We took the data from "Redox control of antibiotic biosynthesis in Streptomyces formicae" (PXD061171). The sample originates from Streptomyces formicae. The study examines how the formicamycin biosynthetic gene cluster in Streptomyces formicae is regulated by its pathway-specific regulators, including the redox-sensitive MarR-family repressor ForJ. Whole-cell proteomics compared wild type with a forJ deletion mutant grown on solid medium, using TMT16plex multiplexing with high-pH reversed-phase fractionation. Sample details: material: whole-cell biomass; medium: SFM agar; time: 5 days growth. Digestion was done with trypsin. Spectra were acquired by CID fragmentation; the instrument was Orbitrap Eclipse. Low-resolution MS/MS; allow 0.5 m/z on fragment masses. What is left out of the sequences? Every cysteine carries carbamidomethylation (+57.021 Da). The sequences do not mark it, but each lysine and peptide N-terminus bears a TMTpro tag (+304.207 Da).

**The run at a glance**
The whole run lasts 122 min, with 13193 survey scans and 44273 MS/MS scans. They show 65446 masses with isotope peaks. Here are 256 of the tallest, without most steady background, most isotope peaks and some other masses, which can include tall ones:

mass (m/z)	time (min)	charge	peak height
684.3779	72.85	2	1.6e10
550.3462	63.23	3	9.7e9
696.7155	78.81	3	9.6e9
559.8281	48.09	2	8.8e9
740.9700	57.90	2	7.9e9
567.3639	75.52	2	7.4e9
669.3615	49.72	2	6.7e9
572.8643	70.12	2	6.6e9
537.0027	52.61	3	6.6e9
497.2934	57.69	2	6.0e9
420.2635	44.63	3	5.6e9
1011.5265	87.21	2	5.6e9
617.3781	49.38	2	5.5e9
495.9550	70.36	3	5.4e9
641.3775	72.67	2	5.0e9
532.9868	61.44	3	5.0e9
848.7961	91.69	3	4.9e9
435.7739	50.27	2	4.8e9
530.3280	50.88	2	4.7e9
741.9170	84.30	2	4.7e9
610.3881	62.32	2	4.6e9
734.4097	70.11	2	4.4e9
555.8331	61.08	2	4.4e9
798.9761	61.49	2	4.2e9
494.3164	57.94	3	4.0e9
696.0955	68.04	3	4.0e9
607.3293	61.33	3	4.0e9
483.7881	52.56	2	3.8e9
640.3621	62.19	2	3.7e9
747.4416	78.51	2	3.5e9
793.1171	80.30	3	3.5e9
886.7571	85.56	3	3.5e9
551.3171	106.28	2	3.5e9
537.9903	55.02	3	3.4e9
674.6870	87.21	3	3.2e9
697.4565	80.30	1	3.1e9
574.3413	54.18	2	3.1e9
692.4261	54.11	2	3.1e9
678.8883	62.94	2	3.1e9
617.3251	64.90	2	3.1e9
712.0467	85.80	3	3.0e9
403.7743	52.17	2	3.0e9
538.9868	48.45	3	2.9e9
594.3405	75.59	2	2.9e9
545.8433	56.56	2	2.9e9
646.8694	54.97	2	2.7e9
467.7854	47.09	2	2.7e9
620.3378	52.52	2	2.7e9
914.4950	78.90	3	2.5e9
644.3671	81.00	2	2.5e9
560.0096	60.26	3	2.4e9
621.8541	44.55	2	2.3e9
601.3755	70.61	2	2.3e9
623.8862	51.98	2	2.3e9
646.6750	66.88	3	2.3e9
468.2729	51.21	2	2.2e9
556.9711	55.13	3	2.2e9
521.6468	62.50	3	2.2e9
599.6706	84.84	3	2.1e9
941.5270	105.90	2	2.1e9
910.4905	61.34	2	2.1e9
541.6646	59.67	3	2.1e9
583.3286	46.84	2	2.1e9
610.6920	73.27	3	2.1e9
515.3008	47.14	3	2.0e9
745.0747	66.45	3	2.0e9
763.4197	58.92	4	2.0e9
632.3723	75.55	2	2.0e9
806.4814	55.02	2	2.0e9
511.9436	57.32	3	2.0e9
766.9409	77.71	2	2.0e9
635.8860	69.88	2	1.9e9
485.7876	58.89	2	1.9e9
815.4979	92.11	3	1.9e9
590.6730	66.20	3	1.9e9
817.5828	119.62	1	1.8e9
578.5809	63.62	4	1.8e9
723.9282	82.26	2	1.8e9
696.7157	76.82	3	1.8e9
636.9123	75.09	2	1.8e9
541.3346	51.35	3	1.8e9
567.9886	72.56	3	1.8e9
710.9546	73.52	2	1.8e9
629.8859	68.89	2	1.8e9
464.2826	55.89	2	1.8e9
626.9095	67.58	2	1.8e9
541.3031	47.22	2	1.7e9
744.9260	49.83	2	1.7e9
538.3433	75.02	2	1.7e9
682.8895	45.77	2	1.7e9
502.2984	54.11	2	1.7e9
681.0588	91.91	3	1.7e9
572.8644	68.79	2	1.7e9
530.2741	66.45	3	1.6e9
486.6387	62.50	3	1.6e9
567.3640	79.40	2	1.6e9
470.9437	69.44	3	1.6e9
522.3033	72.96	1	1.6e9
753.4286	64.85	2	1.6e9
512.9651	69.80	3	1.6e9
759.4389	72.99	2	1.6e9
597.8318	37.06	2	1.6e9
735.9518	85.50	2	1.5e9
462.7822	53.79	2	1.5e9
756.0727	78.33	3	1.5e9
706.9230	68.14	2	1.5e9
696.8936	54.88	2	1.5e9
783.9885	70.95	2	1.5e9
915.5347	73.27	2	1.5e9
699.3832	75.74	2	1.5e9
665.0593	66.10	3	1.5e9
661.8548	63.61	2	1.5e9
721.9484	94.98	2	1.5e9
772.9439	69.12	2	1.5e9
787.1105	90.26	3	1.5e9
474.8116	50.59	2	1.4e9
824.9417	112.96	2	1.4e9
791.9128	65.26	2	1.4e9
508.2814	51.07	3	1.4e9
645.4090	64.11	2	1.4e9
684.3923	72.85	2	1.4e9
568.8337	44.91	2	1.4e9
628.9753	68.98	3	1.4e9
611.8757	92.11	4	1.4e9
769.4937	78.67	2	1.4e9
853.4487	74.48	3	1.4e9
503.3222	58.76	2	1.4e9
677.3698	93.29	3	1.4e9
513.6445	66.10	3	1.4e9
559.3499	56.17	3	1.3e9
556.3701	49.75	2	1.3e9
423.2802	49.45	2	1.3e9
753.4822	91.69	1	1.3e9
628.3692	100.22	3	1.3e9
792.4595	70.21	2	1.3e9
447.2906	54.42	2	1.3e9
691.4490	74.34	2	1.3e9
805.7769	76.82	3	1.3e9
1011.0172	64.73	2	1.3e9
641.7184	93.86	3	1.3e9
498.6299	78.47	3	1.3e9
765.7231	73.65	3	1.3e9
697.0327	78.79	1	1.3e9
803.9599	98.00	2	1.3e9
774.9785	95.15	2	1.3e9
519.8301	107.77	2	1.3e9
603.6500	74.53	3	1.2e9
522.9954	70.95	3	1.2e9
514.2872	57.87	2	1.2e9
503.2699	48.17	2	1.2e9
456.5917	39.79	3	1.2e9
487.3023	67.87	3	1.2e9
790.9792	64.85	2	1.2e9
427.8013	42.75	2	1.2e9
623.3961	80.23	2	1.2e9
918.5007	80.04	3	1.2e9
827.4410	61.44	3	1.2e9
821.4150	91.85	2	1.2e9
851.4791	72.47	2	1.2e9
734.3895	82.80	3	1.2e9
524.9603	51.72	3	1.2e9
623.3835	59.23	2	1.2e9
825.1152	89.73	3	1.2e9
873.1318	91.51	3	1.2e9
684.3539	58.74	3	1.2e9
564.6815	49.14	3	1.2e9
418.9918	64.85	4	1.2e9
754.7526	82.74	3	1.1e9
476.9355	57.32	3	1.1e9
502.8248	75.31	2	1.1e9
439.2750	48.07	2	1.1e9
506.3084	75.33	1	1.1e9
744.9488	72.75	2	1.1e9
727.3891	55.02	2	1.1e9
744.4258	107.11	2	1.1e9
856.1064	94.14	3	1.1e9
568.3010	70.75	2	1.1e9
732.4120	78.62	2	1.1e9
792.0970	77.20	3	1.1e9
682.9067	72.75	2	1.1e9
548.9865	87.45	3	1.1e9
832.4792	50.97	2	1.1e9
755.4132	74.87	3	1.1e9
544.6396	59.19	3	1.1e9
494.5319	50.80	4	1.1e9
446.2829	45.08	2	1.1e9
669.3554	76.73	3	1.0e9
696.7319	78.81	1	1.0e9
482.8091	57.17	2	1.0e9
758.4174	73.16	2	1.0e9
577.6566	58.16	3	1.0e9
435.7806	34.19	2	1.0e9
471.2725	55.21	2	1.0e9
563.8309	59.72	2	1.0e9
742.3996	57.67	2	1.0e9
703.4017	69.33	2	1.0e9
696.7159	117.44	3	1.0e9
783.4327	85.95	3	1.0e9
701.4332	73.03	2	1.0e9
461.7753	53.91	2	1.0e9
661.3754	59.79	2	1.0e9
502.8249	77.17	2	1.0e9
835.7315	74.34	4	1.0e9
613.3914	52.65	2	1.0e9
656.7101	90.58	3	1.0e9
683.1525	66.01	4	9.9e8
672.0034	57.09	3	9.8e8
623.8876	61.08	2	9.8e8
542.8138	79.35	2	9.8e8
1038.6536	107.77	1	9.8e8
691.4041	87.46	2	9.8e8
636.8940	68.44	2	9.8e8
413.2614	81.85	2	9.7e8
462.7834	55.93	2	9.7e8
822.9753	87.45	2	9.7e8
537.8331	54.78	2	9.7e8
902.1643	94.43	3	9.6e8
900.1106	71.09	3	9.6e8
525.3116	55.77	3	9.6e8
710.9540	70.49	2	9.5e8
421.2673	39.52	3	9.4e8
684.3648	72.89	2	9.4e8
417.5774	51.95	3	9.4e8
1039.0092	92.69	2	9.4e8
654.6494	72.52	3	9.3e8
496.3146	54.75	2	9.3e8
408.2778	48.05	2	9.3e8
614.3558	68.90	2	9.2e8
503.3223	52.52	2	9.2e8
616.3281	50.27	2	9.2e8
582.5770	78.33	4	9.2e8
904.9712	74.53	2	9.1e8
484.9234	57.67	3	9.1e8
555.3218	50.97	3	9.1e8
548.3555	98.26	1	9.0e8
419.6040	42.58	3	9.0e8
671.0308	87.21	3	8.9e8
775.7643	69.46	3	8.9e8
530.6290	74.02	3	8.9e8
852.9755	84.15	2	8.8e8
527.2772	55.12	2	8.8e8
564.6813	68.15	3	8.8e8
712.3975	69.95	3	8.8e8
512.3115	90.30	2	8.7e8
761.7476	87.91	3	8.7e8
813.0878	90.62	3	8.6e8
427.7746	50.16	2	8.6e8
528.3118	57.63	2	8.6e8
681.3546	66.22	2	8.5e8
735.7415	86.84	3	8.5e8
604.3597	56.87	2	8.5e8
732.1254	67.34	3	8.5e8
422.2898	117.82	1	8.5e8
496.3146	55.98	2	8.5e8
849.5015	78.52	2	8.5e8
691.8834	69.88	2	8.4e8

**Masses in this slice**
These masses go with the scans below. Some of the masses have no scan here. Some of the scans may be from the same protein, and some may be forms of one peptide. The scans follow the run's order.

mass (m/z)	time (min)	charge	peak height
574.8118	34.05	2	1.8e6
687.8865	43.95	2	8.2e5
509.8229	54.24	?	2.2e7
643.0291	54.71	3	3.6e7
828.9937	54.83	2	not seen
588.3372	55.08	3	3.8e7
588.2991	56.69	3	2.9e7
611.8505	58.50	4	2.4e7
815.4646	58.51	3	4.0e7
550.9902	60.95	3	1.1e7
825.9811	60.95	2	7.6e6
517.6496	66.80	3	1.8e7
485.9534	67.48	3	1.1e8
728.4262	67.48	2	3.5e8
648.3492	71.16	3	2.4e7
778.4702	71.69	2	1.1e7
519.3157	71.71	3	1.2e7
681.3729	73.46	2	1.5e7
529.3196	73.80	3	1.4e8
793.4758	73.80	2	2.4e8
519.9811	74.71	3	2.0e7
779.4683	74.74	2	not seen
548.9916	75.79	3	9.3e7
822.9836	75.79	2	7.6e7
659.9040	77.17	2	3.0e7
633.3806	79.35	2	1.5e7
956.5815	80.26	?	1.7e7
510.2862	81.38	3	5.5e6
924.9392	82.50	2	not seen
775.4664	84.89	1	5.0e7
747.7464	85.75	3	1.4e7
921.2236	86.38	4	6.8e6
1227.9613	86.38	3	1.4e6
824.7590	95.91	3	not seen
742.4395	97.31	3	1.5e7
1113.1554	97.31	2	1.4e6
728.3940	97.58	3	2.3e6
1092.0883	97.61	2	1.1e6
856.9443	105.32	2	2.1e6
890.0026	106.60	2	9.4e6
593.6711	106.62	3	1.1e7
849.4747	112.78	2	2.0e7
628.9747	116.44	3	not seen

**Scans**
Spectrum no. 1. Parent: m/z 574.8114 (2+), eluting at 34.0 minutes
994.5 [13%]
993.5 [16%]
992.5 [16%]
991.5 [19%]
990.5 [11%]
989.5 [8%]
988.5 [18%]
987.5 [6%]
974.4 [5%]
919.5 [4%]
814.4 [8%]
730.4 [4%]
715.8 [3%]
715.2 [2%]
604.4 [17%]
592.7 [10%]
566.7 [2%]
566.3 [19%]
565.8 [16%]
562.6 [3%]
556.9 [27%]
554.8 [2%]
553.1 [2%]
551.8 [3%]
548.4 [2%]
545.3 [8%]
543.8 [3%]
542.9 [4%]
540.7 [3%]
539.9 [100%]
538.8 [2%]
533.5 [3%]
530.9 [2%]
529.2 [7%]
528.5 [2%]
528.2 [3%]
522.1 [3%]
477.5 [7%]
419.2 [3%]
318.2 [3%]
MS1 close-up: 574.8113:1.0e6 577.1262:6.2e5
Best candidate: NGQPICR
ID confidence: 0.95
Labelled peaks: {"545.3": "y4+", "730.4": "y6+", "419.2": "b1+", "604.4": "b3+", "814.4": "b5+", "974.4": "b6+", "318.2": "y2-NH3+", "528.2": "y4-NH3+", "565.8": "parent-H2O++"}

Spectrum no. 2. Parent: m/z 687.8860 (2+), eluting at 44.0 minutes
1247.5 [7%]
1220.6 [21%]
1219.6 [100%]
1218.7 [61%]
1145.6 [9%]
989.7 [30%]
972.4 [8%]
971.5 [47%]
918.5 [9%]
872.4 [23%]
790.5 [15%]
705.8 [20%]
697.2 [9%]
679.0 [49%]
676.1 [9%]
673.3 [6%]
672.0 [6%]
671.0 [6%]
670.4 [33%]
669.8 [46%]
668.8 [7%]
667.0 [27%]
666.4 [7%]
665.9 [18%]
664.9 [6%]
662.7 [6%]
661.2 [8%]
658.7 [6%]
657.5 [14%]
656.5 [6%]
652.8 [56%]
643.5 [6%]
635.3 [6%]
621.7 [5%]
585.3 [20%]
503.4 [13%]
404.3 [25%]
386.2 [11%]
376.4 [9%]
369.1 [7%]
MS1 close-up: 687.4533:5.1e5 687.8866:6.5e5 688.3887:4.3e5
Best candidate: VVGTEQAPGGR
ID confidence: 0.99
Labelled peaks: {"386.2": "y4+", "585.3": "y6+", "872.4": "y9+", "971.5": "y10+", "404.3": "b1+", "503.4": "b2+", "790.5": "b5+", "918.5": "b6+", "989.7": "b7+", "369.1": "y4-NH3+", "643.5": "b4-H2O+", "376.4": "a1+", "679.0": "parent-H2O++", "972.4": "y10+ isotope"}

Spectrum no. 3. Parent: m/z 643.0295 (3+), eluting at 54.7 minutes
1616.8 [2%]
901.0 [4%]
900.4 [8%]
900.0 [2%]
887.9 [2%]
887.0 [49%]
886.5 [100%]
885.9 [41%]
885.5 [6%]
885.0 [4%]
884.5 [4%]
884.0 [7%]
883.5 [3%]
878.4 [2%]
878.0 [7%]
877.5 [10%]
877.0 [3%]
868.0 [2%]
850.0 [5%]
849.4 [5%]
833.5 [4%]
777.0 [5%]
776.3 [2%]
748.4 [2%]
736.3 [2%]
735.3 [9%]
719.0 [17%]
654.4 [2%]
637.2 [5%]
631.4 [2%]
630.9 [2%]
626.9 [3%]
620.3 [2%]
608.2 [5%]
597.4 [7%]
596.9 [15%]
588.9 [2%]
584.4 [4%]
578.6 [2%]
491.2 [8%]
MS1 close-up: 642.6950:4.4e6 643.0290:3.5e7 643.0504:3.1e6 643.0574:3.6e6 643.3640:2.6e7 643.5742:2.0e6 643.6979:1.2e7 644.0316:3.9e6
Best candidate: ADEDKLSQGLSR
ID confidence: 0.99
Labelled peaks: {"596.9": "y8++", "654.4": "y9++", "719.0": "y10++", "491.2": "b2+", "620.3": "b3+", "735.3": "b4+", "584.4": "b5++", "748.4": "b8++", "833.5": "b10++", "877.5": "b11++", "637.2": "parent-H2O+++", "736.3": "b4+ isotope"}

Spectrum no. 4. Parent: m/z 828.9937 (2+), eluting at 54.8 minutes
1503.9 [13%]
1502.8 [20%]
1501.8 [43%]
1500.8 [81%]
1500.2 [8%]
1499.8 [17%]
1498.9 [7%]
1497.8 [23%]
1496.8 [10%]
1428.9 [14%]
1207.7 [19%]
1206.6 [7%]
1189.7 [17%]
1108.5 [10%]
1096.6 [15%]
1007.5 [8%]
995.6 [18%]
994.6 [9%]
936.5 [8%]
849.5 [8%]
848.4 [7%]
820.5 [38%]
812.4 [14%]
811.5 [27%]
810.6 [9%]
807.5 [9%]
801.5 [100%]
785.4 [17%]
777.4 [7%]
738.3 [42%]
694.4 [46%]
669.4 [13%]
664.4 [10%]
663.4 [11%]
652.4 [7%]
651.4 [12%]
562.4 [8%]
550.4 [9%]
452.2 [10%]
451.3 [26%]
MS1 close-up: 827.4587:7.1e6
Best candidate: GSLTGGASATVK
ID confidence: 0.90
Labelled peaks: {"451.3": "y1+", "550.4": "y2+", "651.4": "y3+", "994.6": "y8+", "562.4": "b3+", "663.4": "b4+", "777.4": "b6+", "848.4": "b7+", "1206.6": "b11+", "452.2": "y1+ isotope", "652.4": "y3+ isotope"}

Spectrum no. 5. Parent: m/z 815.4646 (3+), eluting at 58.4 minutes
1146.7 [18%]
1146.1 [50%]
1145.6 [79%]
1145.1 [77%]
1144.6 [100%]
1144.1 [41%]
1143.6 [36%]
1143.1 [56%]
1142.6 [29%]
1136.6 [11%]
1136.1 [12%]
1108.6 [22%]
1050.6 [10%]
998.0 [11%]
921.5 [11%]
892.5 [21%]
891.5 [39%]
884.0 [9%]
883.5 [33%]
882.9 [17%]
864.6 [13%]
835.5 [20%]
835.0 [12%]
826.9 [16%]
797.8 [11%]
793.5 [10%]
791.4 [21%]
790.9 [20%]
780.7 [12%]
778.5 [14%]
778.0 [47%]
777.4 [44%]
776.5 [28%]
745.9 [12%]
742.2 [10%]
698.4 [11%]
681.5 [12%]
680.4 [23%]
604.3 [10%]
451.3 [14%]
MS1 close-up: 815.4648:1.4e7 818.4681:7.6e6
Best candidate: GLEGDDAKGEAITQK
ID confidence: 0.99
Labelled peaks: {"451.3": "y1+", "680.4": "y3+", "793.5": "y4+", "864.6": "y5+", "1050.6": "y7+", "742.2": "y8++", "778.0": "y9++", "835.5": "y10++", "921.5": "y12++", "604.3": "b3+", "776.5": "b5+", "891.5": "b6+", "698.4": "b8++", "790.9": "b10++", "882.9": "b12++", "998.0": "b14++", "681.5": "y3+ isotope"}

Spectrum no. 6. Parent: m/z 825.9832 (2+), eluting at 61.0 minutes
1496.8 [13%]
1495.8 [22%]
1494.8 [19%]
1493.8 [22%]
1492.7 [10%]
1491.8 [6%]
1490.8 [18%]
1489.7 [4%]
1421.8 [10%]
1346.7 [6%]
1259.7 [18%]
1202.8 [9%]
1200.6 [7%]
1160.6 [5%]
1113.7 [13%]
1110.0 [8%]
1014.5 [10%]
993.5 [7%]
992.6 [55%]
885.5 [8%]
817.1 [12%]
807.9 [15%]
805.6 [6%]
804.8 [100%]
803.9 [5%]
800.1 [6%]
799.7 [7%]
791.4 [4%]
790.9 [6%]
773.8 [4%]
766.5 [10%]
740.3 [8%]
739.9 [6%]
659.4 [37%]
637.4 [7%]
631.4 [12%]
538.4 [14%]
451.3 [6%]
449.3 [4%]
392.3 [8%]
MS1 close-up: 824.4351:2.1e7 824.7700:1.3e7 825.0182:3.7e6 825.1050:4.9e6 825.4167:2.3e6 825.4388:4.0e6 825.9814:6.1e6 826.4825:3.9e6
Best candidate: SGPLPEEVSK
ID confidence: 0.99
Labelled peaks: {"451.3": "y1+", "538.4": "y2+", "637.4": "y3+", "766.5": "y4+", "992.6": "y6+", "1202.8": "y8+", "1259.7": "y9+", "392.3": "b1+", "449.3": "b2+", "659.4": "b4+", "885.5": "b6+", "1014.5": "b7+", "1113.7": "b8+", "1200.6": "b9+", "631.4": "a4+", "817.1": "parent-H2O++", "993.5": "y6+ isotope"}

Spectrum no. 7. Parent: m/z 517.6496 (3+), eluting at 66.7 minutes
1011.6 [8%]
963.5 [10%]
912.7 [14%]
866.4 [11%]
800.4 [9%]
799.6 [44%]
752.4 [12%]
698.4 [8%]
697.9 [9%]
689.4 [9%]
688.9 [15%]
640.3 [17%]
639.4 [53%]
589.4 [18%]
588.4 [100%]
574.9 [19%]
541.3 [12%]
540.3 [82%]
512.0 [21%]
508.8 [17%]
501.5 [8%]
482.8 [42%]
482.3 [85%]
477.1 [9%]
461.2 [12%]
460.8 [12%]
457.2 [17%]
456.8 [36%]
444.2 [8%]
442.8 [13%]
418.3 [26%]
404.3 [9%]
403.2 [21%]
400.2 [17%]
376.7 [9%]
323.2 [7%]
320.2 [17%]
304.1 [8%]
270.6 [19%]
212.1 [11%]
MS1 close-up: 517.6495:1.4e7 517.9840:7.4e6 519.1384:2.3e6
Best candidate: LVAPNIVHVER
ID confidence: 0.99
Labelled peaks: {"304.1": "y2+", "403.2": "y3+", "540.3": "y4+", "270.6": "y4++", "639.4": "y5+", "320.2": "y5++", "752.4": "y6+", "376.7": "y6++", "866.4": "y7+", "963.5": "y8+", "482.3": "y8++", "418.3": "b1+", "588.4": "b3+", "799.6": "b5+", "400.2": "b5++", "912.7": "b6+", "456.8": "b6++", "1011.6": "b7+", "574.9": "b8++", "688.9": "b10++", "508.8": "y9-H2O++", "512.0": "parent-H2O+++", "541.3": "y4+ isotope", "589.4": "b3+ isotope", "640.3": "y5+ isotope"}

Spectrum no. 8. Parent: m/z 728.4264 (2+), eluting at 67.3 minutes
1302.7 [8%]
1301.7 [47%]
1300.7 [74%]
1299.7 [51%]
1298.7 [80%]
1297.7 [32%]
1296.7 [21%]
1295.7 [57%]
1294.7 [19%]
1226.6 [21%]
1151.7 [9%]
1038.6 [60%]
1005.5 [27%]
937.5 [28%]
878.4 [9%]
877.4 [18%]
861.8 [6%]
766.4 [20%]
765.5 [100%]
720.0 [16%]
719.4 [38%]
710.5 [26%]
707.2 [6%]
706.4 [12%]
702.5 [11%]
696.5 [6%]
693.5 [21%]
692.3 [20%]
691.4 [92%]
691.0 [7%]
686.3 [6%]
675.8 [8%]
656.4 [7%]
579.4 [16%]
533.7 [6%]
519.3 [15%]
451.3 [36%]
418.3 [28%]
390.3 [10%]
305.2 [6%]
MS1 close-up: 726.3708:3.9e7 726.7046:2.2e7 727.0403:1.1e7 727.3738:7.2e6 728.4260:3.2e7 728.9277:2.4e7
Best candidate: LTGDWQK
ID confidence: 0.99
Labelled peaks: {"451.3": "y1+", "579.4": "y2+", "765.5": "y3+", "937.5": "y5+", "1038.6": "y6+", "418.3": "b1+", "519.3": "b2+", "691.4": "b4+", "877.4": "b5+", "1005.5": "b6+", "390.3": "a1+", "719.4": "parent-H2O++", "692.3": "b4+ isotope", "766.4": "y3+ isotope", "878.4": "b5+ isotope"}

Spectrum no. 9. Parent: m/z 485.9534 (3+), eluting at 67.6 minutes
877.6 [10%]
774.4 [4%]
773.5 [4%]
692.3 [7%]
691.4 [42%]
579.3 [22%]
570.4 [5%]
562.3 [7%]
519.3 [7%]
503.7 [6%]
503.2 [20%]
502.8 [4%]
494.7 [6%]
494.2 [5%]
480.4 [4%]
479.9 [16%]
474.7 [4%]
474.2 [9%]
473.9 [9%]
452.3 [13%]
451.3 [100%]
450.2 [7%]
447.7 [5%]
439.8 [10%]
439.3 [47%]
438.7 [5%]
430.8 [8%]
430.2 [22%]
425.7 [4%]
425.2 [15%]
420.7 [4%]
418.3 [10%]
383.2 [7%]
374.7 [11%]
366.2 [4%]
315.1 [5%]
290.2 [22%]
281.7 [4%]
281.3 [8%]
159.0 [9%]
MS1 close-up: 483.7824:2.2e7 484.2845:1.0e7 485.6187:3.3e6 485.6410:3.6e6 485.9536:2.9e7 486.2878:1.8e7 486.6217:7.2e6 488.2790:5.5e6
The same neutral mass as scan 8, in a different charge state and at about the same time. Shared peaks include scan 8's b1+, b2+, b4+, y1+ and y2+.
Best candidate: LTGDWQK
ID confidence: 0.99
Labelled peaks: {"451.3": "y1+", "579.3": "y2+", "290.2": "y2++", "383.2": "y3++", "418.3": "b1+", "519.3": "b2+", "691.4": "b4+", "439.3": "b5++", "503.2": "b6++", "562.3": "y2-NH3+", "430.2": "b5-H2O++", "494.2": "b6-H2O++", "479.9": "parent-H2O+++", "159.0": "immonium W", "452.3": "y1+ isotope", "692.3": "b4+ isotope"}

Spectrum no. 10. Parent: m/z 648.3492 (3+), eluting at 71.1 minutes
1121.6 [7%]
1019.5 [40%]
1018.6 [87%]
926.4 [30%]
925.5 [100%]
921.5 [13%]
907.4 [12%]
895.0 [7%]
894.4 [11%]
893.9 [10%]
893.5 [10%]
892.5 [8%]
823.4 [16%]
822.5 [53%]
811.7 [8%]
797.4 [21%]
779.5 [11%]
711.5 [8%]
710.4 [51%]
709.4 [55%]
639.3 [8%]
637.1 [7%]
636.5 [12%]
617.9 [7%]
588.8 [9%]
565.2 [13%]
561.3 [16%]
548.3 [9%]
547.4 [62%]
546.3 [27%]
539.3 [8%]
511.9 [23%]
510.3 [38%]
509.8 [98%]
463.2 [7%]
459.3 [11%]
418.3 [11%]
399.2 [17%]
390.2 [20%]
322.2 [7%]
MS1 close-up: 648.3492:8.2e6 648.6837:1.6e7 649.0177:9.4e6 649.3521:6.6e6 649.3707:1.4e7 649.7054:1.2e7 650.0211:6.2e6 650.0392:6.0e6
Best candidate: IEYSQPVLYSHFR
ID confidence: 0.99
Labelled peaks: {"322.2": "y2+", "459.3": "y3+", "546.3": "y4+", "709.4": "y5+", "822.5": "y6+", "921.5": "y7+", "1018.6": "y8+", "509.8": "y8++", "418.3": "b1+", "547.4": "b2+", "797.4": "b4+", "925.5": "b5+", "463.2": "b5++", "511.9": "b6++", "1121.6": "b7+", "561.3": "b7++", "811.7": "b11++", "779.5": "b4-H2O+", "907.4": "b5-H2O+", "390.2": "a1+", "548.3": "b2+ isotope", "823.4": "y6+ isotope", "926.4": "b5+ isotope", "1019.5": "y8+ isotope"}

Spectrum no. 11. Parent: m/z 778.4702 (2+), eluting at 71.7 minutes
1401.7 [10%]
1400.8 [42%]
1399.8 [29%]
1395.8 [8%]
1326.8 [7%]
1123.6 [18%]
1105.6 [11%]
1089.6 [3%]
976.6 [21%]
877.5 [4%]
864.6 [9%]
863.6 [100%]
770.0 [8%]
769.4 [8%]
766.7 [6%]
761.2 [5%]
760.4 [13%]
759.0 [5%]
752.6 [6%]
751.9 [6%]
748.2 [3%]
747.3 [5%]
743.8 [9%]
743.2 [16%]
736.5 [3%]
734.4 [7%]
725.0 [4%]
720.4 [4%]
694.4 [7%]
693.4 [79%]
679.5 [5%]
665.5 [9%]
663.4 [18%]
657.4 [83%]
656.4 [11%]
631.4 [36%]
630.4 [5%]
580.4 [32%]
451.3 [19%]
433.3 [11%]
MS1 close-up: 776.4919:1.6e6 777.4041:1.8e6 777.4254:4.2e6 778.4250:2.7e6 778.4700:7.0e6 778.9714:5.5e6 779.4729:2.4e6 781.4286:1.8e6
Best candidate: QFIPSVEK
ID confidence: 0.99
Labelled peaks: {"451.3": "y1+", "679.5": "y3+", "863.6": "y5+", "1123.6": "y7+", "433.3": "b1+", "693.4": "b3+", "877.5": "b5+", "1105.6": "b7+", "665.5": "a3+", "580.4": "y2+ or b2+", "976.6": "y6+ or b6+", "769.4": "parent-H2O++", "694.4": "b3+ isotope", "864.6": "y5+ isotope"}

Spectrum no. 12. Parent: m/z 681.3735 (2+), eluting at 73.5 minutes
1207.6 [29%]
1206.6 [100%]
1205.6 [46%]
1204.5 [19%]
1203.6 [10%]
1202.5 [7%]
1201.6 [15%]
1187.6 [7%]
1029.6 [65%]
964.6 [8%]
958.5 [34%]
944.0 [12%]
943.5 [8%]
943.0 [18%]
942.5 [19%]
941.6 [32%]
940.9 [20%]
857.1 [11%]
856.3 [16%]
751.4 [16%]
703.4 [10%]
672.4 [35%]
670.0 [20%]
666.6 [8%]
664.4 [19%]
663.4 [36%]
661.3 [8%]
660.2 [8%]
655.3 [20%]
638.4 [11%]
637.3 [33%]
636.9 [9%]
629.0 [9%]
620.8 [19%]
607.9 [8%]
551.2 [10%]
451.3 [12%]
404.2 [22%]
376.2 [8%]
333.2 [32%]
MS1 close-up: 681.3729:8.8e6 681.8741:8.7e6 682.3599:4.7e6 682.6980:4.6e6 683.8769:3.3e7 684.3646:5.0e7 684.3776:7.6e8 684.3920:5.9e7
Best candidate: VSFIYDASR
ID confidence: 0.98
Labelled peaks: {"333.2": "y3+", "958.5": "y8+", "404.2": "b1+", "638.4": "b3+", "751.4": "b4+", "1029.6": "b6+", "1187.6": "b8+", "376.2": "a1+", "672.4": "parent-H2O++"}

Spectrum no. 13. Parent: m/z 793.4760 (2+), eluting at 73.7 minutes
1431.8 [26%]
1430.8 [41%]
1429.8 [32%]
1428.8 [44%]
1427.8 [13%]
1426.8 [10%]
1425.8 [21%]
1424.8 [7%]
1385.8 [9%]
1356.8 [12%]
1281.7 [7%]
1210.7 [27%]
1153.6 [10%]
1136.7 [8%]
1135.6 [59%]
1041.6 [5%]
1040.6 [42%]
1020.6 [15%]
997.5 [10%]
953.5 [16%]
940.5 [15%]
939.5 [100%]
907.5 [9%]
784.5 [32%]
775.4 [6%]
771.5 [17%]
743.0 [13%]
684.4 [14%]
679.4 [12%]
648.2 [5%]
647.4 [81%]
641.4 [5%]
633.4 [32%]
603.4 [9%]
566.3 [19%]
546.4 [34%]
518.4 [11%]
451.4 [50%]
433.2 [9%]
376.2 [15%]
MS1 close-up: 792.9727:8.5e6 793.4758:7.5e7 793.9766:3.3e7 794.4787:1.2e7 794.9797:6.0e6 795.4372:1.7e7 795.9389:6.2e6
Best candidate: AGLTPYLDK
ID confidence: 0.99
Labelled peaks: {"451.4": "y1+", "566.3": "y2+", "679.4": "y3+", "939.5": "y5+", "1040.6": "y6+", "1153.6": "y7+", "1210.7": "y8+", "376.2": "b1+", "433.2": "b2+", "546.4": "b3+", "647.4": "b4+", "907.5": "b6+", "1020.6": "b7+", "1135.6": "b8+", "518.4": "a3+", "784.5": "parent-H2O++", "940.5": "y5+ isotope", "1041.6": "y6+ isotope"}

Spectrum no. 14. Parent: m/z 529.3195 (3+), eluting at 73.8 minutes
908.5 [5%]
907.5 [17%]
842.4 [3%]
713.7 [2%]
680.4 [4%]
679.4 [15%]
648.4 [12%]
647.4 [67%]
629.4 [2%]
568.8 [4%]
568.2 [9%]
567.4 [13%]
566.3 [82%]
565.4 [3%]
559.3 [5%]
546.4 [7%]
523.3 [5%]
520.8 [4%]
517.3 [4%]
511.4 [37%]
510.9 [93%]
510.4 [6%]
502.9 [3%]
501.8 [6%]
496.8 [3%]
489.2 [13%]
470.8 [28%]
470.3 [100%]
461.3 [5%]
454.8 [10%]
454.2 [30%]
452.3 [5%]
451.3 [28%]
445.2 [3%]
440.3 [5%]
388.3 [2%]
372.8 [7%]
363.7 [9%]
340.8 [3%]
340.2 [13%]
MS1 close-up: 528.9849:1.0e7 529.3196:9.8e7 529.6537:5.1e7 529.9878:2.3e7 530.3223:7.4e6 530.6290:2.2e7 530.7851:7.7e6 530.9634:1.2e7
The same neutral mass as scan 13, in a different charge state and at about the same time. Recurring here: scan 13's b3+, b4+, b6+, y1+, y2+ and y3+.
Best candidate: AGLTPYLDK
ID confidence: 0.99
Labelled peaks: {"451.3": "y1+", "566.3": "y2+", "679.4": "y3+", "340.2": "y3++", "842.4": "y4+", "470.3": "y5++", "520.8": "y6++", "546.4": "b3+", "647.4": "b4+", "372.8": "b5++", "907.5": "b6+", "454.2": "b6++", "510.9": "b7++", "629.4": "b4-H2O+", "363.7": "b5-H2O++", "445.2": "b6-H2O++", "501.8": "b7-H2O++", "559.3": "b8-H2O++", "452.3": "y1+ isotope", "567.4": "y2+ isotope", "648.4": "b4+ isotope", "680.4": "y3+ isotope", "908.5": "b6+ isotope"}

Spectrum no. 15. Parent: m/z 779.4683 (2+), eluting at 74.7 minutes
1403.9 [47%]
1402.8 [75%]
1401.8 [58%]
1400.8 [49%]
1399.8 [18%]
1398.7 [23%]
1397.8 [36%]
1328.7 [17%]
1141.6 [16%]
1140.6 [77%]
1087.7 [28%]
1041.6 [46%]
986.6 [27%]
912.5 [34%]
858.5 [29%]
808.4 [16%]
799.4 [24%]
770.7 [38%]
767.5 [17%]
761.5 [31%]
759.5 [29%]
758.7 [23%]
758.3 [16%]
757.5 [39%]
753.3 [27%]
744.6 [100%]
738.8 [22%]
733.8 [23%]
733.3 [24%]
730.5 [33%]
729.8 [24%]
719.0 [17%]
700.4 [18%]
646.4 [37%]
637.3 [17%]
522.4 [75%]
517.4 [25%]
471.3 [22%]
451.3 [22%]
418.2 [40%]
Best candidate: LVELVQTPAQR
ID confidence: 0.99
Labelled peaks: {"471.3": "y4+", "700.4": "y6+", "799.4": "y7+", "912.5": "y8+", "1041.6": "y9+", "1140.6": "y10+", "418.2": "b1+", "517.4": "b2+", "646.4": "b3+", "759.5": "b4+", "858.5": "b5+", "986.6": "b6+", "1087.7": "b7+", "770.7": "parent-H2O++", "1141.6": "y10+ isotope"}

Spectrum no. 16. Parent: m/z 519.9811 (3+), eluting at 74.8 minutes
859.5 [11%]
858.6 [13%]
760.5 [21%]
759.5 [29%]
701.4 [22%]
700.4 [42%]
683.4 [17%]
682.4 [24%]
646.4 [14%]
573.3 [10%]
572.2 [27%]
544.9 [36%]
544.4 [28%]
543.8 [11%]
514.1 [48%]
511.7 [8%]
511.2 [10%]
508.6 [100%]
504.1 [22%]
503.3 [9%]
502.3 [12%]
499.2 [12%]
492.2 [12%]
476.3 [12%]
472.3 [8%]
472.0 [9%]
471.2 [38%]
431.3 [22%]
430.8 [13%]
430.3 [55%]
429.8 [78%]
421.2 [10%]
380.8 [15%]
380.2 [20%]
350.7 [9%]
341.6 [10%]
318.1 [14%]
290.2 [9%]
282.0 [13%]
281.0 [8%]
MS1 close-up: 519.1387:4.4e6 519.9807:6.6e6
Same neutral mass as scan 15, at another charge and at about the same time. Recurring here: that scan's b3+, b4+, b5+, y4+ and y6+.
Best candidate: LVELVQTPAQR
ID confidence: 0.99
Labelled peaks: {"471.2": "y4+", "700.4": "y6+", "350.7": "y6++", "646.4": "b3+", "759.5": "b4+", "858.6": "b5+", "429.8": "b5++", "544.4": "b7++", "682.4": "y6-H2O+", "514.1": "parent-H2O+++", "701.4": "y6+ isotope"}

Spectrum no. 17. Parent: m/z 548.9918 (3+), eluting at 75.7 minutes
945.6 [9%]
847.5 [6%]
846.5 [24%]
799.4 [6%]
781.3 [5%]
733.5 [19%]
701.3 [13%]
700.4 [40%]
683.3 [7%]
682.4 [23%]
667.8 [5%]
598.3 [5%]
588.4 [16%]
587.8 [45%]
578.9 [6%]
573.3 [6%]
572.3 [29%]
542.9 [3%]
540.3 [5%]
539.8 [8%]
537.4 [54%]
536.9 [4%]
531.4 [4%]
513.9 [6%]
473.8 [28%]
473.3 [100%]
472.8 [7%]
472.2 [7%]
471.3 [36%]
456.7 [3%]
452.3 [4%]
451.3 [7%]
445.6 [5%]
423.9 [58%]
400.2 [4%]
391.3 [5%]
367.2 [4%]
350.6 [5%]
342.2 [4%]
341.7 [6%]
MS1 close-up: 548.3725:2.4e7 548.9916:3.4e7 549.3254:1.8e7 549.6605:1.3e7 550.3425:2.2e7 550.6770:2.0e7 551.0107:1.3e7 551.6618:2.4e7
Compared with scan 15, the neutral mass is about 87.03 Da heavier. Recurring here: scan 15's y4+, y6+ and y7+. Shifted by that mass: that scan's b3+ to 733.5 (b4+ here), b4+ to 846.5 (b5+ here), b5+ to 945.6 (b6+ here).
Best candidate: SLVELVQTPAQR
ID confidence: 0.90
Labelled peaks: {"471.3": "y4+", "572.3": "y5+", "700.4": "y6+", "350.6": "y6++", "799.4": "y7+", "400.2": "y7++", "456.7": "y8++", "733.5": "b4+", "846.5": "b5+", "423.9": "b5++", "945.6": "b6+", "473.3": "b6++", "537.4": "b7++", "587.8": "b8++", "682.4": "y6-H2O+", "578.9": "b8-H2O++", "472.2": "y4+ isotope", "573.3": "y5+ isotope", "701.3": "y6+ isotope", "847.5": "b5+ isotope"}

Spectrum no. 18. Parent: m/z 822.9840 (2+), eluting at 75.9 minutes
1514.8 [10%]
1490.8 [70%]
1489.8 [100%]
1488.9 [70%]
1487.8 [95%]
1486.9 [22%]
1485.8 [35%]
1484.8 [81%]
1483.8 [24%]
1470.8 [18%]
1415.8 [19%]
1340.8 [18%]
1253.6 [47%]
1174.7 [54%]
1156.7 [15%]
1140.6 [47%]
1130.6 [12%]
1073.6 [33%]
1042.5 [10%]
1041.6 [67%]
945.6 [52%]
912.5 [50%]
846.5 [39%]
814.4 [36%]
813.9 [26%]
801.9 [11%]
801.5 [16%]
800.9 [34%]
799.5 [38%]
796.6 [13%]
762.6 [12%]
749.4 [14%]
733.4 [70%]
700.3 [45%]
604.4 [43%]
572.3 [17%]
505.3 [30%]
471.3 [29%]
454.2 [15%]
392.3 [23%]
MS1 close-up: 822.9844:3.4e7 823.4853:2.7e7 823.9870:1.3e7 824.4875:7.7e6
The same neutral mass as scan 17, at another charge and at about the same time. The peaks in common include that scan's b4+, b5+, b6+, y4+, y5+, y6+ and y7+.
Best candidate: SLVELVQTPAQR
ID confidence: 0.99
Labelled peaks: {"471.3": "y4+", "572.3": "y5+", "700.3": "y6+", "799.5": "y7+", "912.5": "y8+", "1041.6": "y9+", "1140.6": "y10+", "1253.6": "y11+", "392.3": "b1+", "505.3": "b2+", "604.4": "b3+", "733.4": "b4+", "846.5": "b5+", "945.6": "b6+", "1073.6": "b7+", "1174.7": "b8+", "1470.8": "b11+", "454.2": "y4-NH3+", "1156.7": "b8-H2O+", "814.4": "parent-H2O++", "1042.5": "y9+ isotope"}

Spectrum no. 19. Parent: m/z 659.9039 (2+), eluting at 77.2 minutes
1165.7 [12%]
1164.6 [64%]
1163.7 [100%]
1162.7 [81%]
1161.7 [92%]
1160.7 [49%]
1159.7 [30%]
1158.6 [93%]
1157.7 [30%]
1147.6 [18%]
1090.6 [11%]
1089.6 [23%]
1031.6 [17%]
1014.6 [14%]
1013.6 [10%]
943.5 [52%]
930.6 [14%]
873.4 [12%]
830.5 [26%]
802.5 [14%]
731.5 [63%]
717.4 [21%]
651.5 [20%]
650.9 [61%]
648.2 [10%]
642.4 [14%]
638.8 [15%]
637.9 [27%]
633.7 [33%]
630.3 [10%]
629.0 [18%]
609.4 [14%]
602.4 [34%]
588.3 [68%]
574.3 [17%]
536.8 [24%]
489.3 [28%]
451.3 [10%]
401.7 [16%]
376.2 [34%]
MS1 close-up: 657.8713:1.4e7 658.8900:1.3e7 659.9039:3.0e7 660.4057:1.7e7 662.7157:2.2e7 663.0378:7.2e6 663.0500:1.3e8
Best candidate: ALLEAAGTLR
ID confidence: 0.99
Labelled peaks: {"588.3": "y6+", "717.4": "y7+", "830.5": "y8+", "943.5": "y9+", "376.2": "b1+", "489.3": "b2+", "602.4": "b3+", "731.5": "b4+", "802.5": "b5+", "873.4": "b6+", "930.6": "b7+", "1031.6": "b8+", "1013.6": "b8-H2O+", "574.3": "a3+", "650.9": "parent-H2O++"}

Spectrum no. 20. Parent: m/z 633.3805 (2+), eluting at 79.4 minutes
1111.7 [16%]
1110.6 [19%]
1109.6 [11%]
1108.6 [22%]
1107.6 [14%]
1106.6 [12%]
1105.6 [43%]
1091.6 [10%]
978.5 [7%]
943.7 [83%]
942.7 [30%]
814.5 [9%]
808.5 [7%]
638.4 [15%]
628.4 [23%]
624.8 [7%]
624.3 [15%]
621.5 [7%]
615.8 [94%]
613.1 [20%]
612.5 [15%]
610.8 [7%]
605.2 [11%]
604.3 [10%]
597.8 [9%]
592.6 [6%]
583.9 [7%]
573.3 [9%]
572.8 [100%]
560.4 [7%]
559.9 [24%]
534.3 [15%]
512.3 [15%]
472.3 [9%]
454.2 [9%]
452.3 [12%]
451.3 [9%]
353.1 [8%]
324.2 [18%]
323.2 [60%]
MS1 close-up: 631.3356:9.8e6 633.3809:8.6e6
Best candidate: FADAVVALR
ID confidence: 0.90
Labelled peaks: {"628.4": "y6+", "814.5": "y8+", "452.3": "b1+", "638.4": "b3+", "808.5": "b5+", "978.5": "b7+", "1091.6": "b8+", "621.5": "b3-NH3+", "624.3": "parent-H2O++"}

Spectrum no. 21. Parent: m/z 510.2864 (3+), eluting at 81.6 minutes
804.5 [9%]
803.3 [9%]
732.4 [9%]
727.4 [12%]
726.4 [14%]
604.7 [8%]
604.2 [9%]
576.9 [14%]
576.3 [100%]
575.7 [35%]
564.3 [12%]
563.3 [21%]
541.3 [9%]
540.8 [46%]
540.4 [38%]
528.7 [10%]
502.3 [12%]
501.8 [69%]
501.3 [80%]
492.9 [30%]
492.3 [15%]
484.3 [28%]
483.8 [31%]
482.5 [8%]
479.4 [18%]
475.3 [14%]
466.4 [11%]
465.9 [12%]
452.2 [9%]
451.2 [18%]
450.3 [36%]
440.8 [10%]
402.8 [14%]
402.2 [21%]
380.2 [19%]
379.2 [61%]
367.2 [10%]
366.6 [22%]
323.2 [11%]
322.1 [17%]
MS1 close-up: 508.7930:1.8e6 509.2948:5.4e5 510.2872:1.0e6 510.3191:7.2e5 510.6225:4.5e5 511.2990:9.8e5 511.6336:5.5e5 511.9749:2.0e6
Best candidate: EGLGAAYLAGFR
ID confidence: 0.99
Labelled peaks: {"322.1": "y2+", "379.2": "y3+", "450.3": "y4+", "563.3": "y5+", "726.4": "y6+", "732.4": "b5+", "402.2": "b6++", "483.8": "b7++", "540.4": "b8++", "575.7": "b9++", "380.2": "y3+ isotope"}

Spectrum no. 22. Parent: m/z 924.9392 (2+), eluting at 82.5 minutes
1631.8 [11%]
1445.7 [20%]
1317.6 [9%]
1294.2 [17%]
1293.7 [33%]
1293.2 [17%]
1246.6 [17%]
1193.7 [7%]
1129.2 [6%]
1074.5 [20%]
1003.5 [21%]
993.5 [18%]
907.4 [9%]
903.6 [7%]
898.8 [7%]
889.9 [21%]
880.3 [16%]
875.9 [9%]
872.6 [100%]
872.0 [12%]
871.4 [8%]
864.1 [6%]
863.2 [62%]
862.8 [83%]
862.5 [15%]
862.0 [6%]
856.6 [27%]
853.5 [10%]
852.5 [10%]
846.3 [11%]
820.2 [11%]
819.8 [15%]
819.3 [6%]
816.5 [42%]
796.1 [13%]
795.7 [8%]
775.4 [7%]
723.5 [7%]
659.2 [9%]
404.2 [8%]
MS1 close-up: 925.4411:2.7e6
Best candidate: SYSDVFAGDAQWQA
ID confidence: 0.99
Labelled peaks: {"404.2": "y3+", "775.4": "y7+", "846.3": "y8+", "993.5": "y9+", "856.6": "b5+", "1003.5": "b6+", "1246.6": "b9+", "1317.6": "b10+", "1445.7": "b11+", "1631.8": "b12+", "1074.5": "b7+ or y10-H2O+"}

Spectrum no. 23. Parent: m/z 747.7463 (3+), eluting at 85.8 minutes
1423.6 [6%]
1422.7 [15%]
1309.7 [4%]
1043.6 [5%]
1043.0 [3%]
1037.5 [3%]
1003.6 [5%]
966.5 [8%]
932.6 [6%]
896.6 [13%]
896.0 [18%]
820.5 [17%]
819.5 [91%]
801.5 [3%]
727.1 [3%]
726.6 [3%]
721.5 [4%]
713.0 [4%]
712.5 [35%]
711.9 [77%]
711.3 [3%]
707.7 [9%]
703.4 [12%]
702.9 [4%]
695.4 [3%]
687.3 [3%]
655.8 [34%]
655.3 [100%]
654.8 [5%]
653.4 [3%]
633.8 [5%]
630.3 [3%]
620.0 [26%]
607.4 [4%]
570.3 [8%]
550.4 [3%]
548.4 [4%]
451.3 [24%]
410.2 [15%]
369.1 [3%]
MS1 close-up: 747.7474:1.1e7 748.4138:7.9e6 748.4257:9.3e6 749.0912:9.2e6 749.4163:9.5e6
Best candidate: SGDEVFAEVALPDGVK
ID confidence: 0.90
Labelled peaks: {"451.3": "y1+", "550.4": "y2+", "607.4": "y3+", "819.5": "y5+", "410.2": "y5++", "932.6": "y6+", "1003.6": "y7+", "570.3": "b8++", "620.0": "b9++", "1309.7": "b10+", "655.3": "b10++", "1422.7": "b11+", "711.9": "b11++", "896.0": "b15++", "801.5": "y5-H2O+", "702.9": "b11-H2O++", "820.5": "y5+ isotope", "1423.6": "b11+ isotope"}

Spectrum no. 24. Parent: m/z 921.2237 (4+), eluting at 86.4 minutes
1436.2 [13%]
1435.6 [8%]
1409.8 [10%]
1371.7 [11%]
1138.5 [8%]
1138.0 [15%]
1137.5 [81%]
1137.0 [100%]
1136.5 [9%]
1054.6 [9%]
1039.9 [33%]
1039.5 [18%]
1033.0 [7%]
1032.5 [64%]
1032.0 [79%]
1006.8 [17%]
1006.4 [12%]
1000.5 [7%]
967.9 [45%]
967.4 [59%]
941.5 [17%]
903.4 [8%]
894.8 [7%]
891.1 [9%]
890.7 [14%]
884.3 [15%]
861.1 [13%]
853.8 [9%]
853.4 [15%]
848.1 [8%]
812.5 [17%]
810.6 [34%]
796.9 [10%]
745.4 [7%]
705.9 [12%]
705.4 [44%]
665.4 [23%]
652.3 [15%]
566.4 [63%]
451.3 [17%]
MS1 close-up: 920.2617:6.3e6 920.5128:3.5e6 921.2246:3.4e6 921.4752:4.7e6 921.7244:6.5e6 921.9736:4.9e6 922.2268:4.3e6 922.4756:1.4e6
Best candidate: QSGGHGQYAICEIEVEPLPGGSGIEFVDK
ID confidence: 0.90
Labelled peaks: {"451.3": "y1+", "566.4": "y2+", "665.4": "y3+", "812.5": "y4+", "941.5": "y5+", "1054.6": "y6+", "1409.8": "y11+", "705.4": "y11++", "810.6": "y13++", "652.3": "b10++", "796.9": "b12++", "853.4": "b13++", "967.4": "b15++", "1032.0": "b16++", "1137.0": "b18++", "1436.2": "b25++"}

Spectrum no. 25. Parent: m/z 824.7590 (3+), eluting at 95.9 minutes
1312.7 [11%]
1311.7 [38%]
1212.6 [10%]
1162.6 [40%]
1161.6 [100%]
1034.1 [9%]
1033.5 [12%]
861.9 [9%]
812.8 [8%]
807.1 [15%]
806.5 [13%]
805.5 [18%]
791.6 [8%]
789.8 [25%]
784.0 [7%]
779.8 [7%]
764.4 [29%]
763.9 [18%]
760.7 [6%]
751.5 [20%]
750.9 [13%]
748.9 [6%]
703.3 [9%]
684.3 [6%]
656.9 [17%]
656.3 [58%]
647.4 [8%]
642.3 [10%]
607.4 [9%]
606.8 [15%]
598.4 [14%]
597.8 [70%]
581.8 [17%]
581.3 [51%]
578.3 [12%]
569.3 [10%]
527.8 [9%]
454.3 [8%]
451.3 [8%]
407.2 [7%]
Best candidate: VIM(+15.99)QDFTGVPCVVDLATMR
ID confidence: 0.60
Labelled peaks: {"407.2": "y3+", "805.5": "y7+", "1161.6": "y10+", "581.3": "y10++", "454.3": "b5++", "527.8": "b6++", "578.3": "b7++", "1212.6": "b8+", "606.8": "b8++", "1311.7": "b9+", "656.3": "b9++", "1033.5": "b16++", "764.4": "a4+", "1162.6": "y10+ isotope", "1312.7": "b9+ isotope"}

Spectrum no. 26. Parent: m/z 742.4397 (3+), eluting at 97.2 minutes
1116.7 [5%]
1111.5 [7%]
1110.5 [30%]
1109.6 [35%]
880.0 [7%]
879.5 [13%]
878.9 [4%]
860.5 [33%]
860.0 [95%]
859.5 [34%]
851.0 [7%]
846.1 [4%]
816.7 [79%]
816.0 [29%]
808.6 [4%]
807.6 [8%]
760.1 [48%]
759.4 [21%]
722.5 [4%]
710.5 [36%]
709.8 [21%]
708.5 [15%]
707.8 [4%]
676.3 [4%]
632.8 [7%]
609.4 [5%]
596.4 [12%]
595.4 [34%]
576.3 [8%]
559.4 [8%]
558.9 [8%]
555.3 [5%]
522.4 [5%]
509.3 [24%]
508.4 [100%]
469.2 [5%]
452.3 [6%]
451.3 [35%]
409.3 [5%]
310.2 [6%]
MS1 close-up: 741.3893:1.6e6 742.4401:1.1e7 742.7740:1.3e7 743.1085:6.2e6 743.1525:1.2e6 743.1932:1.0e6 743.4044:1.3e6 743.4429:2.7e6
Best candidate: N(+0.98)YIDQGIPLVVLSGK
ID confidence: 0.85
Alternatives: NYIDQ(+0.98)GIPLVVLSGK 0.10
Too few site-determining ions to place the modification firmly.
Labelled peaks, taking the likeliest candidate: {"451.3": "y1+", "508.4": "y2+", "595.4": "y3+", "708.5": "y4+", "807.6": "y5+", "1116.7": "y8+", "558.9": "y8++", "1109.6": "b7+", "709.8": "b10++", "759.4": "b11++", "816.0": "b12++", "860.0": "b13++", "878.9": "b14-H2O++", "452.3": "y1+ isotope", "509.3": "y2+ isotope", "596.4": "y3+ isotope", "808.6": "y5+ isotope", "1110.5": "b7+ isotope"}

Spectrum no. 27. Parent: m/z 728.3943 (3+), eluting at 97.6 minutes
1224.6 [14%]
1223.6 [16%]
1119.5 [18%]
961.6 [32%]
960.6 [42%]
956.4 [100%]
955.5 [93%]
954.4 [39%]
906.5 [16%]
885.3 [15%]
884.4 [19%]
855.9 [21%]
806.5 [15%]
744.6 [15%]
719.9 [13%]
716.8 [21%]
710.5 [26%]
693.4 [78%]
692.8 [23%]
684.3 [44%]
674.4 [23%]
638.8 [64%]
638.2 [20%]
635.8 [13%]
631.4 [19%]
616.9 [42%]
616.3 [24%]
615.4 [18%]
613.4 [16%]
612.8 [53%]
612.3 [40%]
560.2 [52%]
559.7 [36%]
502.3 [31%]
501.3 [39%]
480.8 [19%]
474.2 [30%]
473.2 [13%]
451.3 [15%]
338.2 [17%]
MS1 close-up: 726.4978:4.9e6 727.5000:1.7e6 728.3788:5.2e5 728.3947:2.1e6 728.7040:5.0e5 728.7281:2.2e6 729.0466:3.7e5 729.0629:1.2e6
Best candidate: VNLLDTPGYADFVGELR
ID confidence: 0.90
Labelled peaks: {"474.2": "y4+", "906.5": "y8+", "1223.6": "y11+", "612.3": "y11++", "631.4": "b3+", "744.6": "b4+", "960.6": "b6+", "855.9": "b13++", "884.4": "b14++", "501.3": "b2-NH3+", "961.6": "b6+ isotope", "1224.6": "y11+ isotope"}

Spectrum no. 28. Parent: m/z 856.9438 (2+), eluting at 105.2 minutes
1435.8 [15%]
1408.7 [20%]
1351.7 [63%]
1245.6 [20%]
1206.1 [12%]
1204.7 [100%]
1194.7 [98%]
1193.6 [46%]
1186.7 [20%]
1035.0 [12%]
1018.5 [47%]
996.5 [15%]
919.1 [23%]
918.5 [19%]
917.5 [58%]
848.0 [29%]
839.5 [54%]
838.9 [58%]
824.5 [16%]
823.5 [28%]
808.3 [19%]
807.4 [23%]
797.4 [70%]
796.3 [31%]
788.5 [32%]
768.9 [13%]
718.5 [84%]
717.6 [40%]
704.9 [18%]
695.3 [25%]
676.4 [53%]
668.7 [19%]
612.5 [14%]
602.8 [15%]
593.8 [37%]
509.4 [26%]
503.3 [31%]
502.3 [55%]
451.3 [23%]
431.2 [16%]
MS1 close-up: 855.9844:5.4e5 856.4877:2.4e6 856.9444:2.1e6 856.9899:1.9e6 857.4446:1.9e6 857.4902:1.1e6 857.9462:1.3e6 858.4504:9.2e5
Best candidate: LDALAETWFGQGT
ID confidence: 0.99
Labelled peaks: {"509.4": "y5+", "695.3": "y6+", "796.3": "y7+", "996.5": "y9+", "717.6": "b4+", "788.5": "b5+", "917.5": "b6+", "1018.5": "b7+", "1204.7": "b8+", "1351.7": "b9+", "1408.7": "b10+", "1186.7": "b8-H2O+", "848.0": "parent-H2O++", "918.5": "b6+ isotope"}

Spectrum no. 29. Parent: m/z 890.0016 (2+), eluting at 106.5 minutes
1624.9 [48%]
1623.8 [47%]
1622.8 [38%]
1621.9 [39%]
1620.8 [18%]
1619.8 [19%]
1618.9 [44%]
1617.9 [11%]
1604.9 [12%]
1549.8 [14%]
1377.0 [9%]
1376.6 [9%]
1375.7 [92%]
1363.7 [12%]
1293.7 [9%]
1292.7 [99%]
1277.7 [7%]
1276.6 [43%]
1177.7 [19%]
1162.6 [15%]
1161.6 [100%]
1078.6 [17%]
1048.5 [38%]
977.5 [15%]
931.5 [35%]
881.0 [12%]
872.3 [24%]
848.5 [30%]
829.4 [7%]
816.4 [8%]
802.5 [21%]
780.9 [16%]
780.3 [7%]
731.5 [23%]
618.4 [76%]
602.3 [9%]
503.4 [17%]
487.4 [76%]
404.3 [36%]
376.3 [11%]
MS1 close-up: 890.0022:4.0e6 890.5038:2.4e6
Best candidate: VVDIAEFVDALQR
ID confidence: 0.99
Labelled peaks: {"487.4": "y4+", "602.3": "y5+", "848.5": "y7+", "977.5": "y8+", "1048.5": "y9+", "1161.6": "y10+", "1276.6": "y11+", "1375.7": "y12+", "404.3": "b1+", "503.4": "b2+", "618.4": "b3+", "731.5": "b4+", "802.5": "b5+", "931.5": "b6+", "1078.6": "b7+", "1177.7": "b8+", "1292.7": "b9+", "1363.7": "b10+", "1604.9": "b12+", "376.3": "a1+", "881.0": "parent-H2O++", "1162.6": "y10+ isotope", "1277.7": "y11+ isotope", "1293.7": "b9+ isotope", "1376.6": "y12+ isotope"}

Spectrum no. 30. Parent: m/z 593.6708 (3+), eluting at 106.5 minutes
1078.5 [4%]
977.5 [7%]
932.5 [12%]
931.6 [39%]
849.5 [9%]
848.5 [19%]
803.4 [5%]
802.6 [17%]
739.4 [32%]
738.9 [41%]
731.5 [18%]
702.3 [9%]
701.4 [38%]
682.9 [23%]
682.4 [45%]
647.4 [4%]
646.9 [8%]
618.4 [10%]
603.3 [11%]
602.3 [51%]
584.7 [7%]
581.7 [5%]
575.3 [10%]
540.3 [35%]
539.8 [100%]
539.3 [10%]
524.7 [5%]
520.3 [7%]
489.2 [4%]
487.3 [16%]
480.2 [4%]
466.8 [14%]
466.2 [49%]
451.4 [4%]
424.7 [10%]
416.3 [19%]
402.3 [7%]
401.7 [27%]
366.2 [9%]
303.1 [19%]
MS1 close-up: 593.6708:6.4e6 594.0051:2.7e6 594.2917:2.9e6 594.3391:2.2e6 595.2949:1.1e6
Same neutral mass as scan 29, in a different charge state and at about the same time. Shared peaks include scan 29's b4+, b5+, b6+, b7+, y4+, y5+, y7+ and y8+.
Best candidate: VVDIAEFVDALQR
ID confidence: 0.99
Labelled peaks: {"303.1": "y2+", "416.3": "y3+", "487.3": "y4+", "602.3": "y5+", "701.4": "y6+", "848.5": "y7+", "424.7": "y7++", "977.5": "y8+", "489.2": "y8++", "524.7": "y9++", "618.4": "b3+", "731.5": "b4+", "802.6": "b5+", "401.7": "b5++", "931.6": "b6+", "466.2": "b6++", "1078.5": "b7+", "539.8": "b7++", "646.9": "b9++", "682.4": "b10++", "738.9": "b11++", "480.2": "y8-H2O++", "603.3": "y5+ isotope", "702.3": "y6+ isotope", "803.4": "b5+ isotope", "849.5": "y7+ isotope", "932.5": "b6+ isotope"}

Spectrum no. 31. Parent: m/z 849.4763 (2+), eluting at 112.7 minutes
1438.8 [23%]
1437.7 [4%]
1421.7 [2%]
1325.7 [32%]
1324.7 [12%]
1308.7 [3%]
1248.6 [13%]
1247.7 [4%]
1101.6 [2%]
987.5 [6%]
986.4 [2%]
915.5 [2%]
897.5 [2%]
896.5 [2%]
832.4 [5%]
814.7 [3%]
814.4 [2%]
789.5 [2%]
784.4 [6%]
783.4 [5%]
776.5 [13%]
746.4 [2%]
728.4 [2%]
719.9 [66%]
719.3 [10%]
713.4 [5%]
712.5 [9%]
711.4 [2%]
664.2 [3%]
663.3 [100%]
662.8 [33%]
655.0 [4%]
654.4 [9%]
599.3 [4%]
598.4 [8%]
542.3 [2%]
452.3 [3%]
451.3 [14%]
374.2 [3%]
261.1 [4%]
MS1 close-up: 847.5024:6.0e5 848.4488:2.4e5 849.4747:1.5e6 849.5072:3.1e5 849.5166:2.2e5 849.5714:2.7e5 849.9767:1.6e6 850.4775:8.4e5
Best candidate: unidentified

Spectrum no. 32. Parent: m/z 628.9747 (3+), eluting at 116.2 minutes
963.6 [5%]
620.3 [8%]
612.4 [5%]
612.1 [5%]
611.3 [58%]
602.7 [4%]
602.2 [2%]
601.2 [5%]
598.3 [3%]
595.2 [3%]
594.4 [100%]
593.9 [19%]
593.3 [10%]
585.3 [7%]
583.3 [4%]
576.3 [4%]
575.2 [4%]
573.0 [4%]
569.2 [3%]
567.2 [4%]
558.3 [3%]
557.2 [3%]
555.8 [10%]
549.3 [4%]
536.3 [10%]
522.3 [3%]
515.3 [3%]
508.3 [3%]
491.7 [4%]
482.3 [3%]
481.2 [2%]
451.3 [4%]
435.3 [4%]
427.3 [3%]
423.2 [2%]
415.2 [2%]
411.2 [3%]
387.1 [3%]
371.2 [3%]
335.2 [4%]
Best candidate: unassigned

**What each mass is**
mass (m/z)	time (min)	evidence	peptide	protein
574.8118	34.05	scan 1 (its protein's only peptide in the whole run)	NGQPICR	dUTPase (A0A291QH28) (rests on one peptide)
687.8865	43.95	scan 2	VVGTEQAPGGR	Translation elongation factor G-related protein (A0A291Q3J0)
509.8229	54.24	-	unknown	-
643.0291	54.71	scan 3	ADEDKLSQGLSR	Translation elongation factor G-related protein (A0A291Q3J0)
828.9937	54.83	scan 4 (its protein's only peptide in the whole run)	GSLTGGASATVK	DNA-binding protein HU 2 (A0A291QGC7) (rests on one peptide)
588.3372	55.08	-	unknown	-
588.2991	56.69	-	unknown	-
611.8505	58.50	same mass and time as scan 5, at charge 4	GLEGDDAKGEAITQK	rpsP
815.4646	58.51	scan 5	GLEGDDAKGEAITQK	rpsP
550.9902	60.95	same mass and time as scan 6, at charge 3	SGPLPEEVSK	Aconitate hydratase (A0A291QHG3)
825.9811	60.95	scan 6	SGPLPEEVSK	Aconitate hydratase (A0A291QHG3)
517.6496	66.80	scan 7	LVAPNIVHVER	Putative hydrolase (A0A291QD76)
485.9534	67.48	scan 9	LTGDWQK	rpsP
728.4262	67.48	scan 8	LTGDWQK	rpsP
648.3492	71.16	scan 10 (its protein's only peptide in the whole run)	IEYSQPVLYSHFR	Transcriptional regulator, TetR family (A0A291QAH8) (rests on one peptide)
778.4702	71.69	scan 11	QFIPSVEK	Translation elongation factor G-related protein (A0A291Q3J0)
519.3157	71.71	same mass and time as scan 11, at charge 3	QFIPSVEK	Translation elongation factor G-related protein (A0A291Q3J0)
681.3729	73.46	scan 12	VSFIYDASR	Aconitate hydratase (A0A291QHG3)
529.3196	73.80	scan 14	AGLTPYLDK	Aconitate hydratase (A0A291QHG3)
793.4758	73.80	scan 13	AGLTPYLDK	Aconitate hydratase (A0A291QHG3)
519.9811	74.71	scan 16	LVELVQTPAQR	Putative hydrolase (A0A291QD76)
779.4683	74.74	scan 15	LVELVQTPAQR	Putative hydrolase (A0A291QD76)
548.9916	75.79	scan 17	SLVELVQTPAQR	Putative hydrolase (A0A291QD76)
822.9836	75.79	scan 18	SLVELVQTPAQR	Putative hydrolase (A0A291QD76)
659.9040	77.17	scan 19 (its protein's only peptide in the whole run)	ALLEAAGTLR	Putative phosphotransferase (A0A291QHE1) (rests on one peptide)
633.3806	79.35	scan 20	FADAVVALR	Malonyl CoA-acyl carrier protein transacylase (A0A291QLK1)
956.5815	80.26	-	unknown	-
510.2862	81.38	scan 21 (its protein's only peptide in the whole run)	EGLGAAYLAGFR	Dolichol-phosphate mannosyltransferase in lipid-linked oligosaccharide synthesis cluster (A0A291Q3T4) (rests on one peptide)
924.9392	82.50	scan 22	SYSDVFAGDAQWQA	Aconitate hydratase (A0A291QHG3)
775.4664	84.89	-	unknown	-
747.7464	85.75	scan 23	SGDEVFAEVALPDGVK	Malonyl CoA-acyl carrier protein transacylase (A0A291QLK1)
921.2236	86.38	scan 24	QSGGHGQYAICEIEVEPLPGGSGIEFVDK	Translation elongation factor G-related protein (A0A291Q3J0)
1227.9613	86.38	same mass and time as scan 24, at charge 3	QSGGHGQYAICEIEVEPLPGGSGIEFVDK	Translation elongation factor G-related protein (A0A291Q3J0)
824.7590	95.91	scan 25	VIM(+15.99)QDFTGVPCVVDLATMR (uncertain)	Aconitate hydratase (A0A291QHG3), if the peptide is right
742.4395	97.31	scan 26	N(+0.98)YIDQGIPLVVLSGK (site uncertain)	Aconitate hydratase (A0A291QHG3)
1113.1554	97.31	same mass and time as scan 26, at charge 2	N(+0.98)YIDQGIPLVVLSGK (site uncertain)	Aconitate hydratase (A0A291QHG3)
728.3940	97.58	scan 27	VNLLDTPGYADFVGELR	Translation elongation factor G-related protein (A0A291Q3J0)
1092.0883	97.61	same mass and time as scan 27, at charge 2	VNLLDTPGYADFVGELR	Translation elongation factor G-related protein (A0A291Q3J0)
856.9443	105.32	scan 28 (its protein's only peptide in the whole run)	LDALAETWFGQGT	Putative phosphotransferase (A0A291Q746) (rests on one peptide)
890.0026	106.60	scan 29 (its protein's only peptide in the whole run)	VVDIAEFVDALQR	Putative two-component system response regulator (A0A291QI02) (rests on one peptide)
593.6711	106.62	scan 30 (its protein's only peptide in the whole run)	VVDIAEFVDALQR	Putative two-component system response regulator (A0A291QI02) (rests on one peptide)
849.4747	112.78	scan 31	unknown	-
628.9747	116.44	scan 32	unknown	-

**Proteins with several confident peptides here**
- Scans 2, 3, 11, 24 and 27: 5 peptides of Translation elongation factor G-related protein (KY5_1312, A0A291Q3J0). These scans cover residues 91-107, 455-466, 536-564, 573-580 and 667-677 of its 732 residues.
- Scans 5, 8 and 9: 2 peptides of Small ribosomal subunit protein bS16 (rpsP, A0A291QH74). These scans cover residues 76-82 and 110-124 of its 149 residues.
- Scans 6, 12, 13, 14, 22 and 26: 5 peptides of Aconitate hydratase (KY5_6133, A0A291QHG3). These scans cover residues 493-501, 518-527, 620-633 and 760-783 of its 904 residues. Scan 25 may belong here too.
- Scans 7, 15, 16, 17 and 18: 3 peptides of Putative hydrolase (KY5_4448, A0A291QD76). These scans cover residues 157-167 and 245-256 of its 373 residues.
- Scans 20 and 23: 2 peptides of Malonyl CoA-acyl carrier protein transacylase (KY5_7336, A0A291QLK1). These scans cover residues 806-814 and 2594-2609 of its 8220 residues.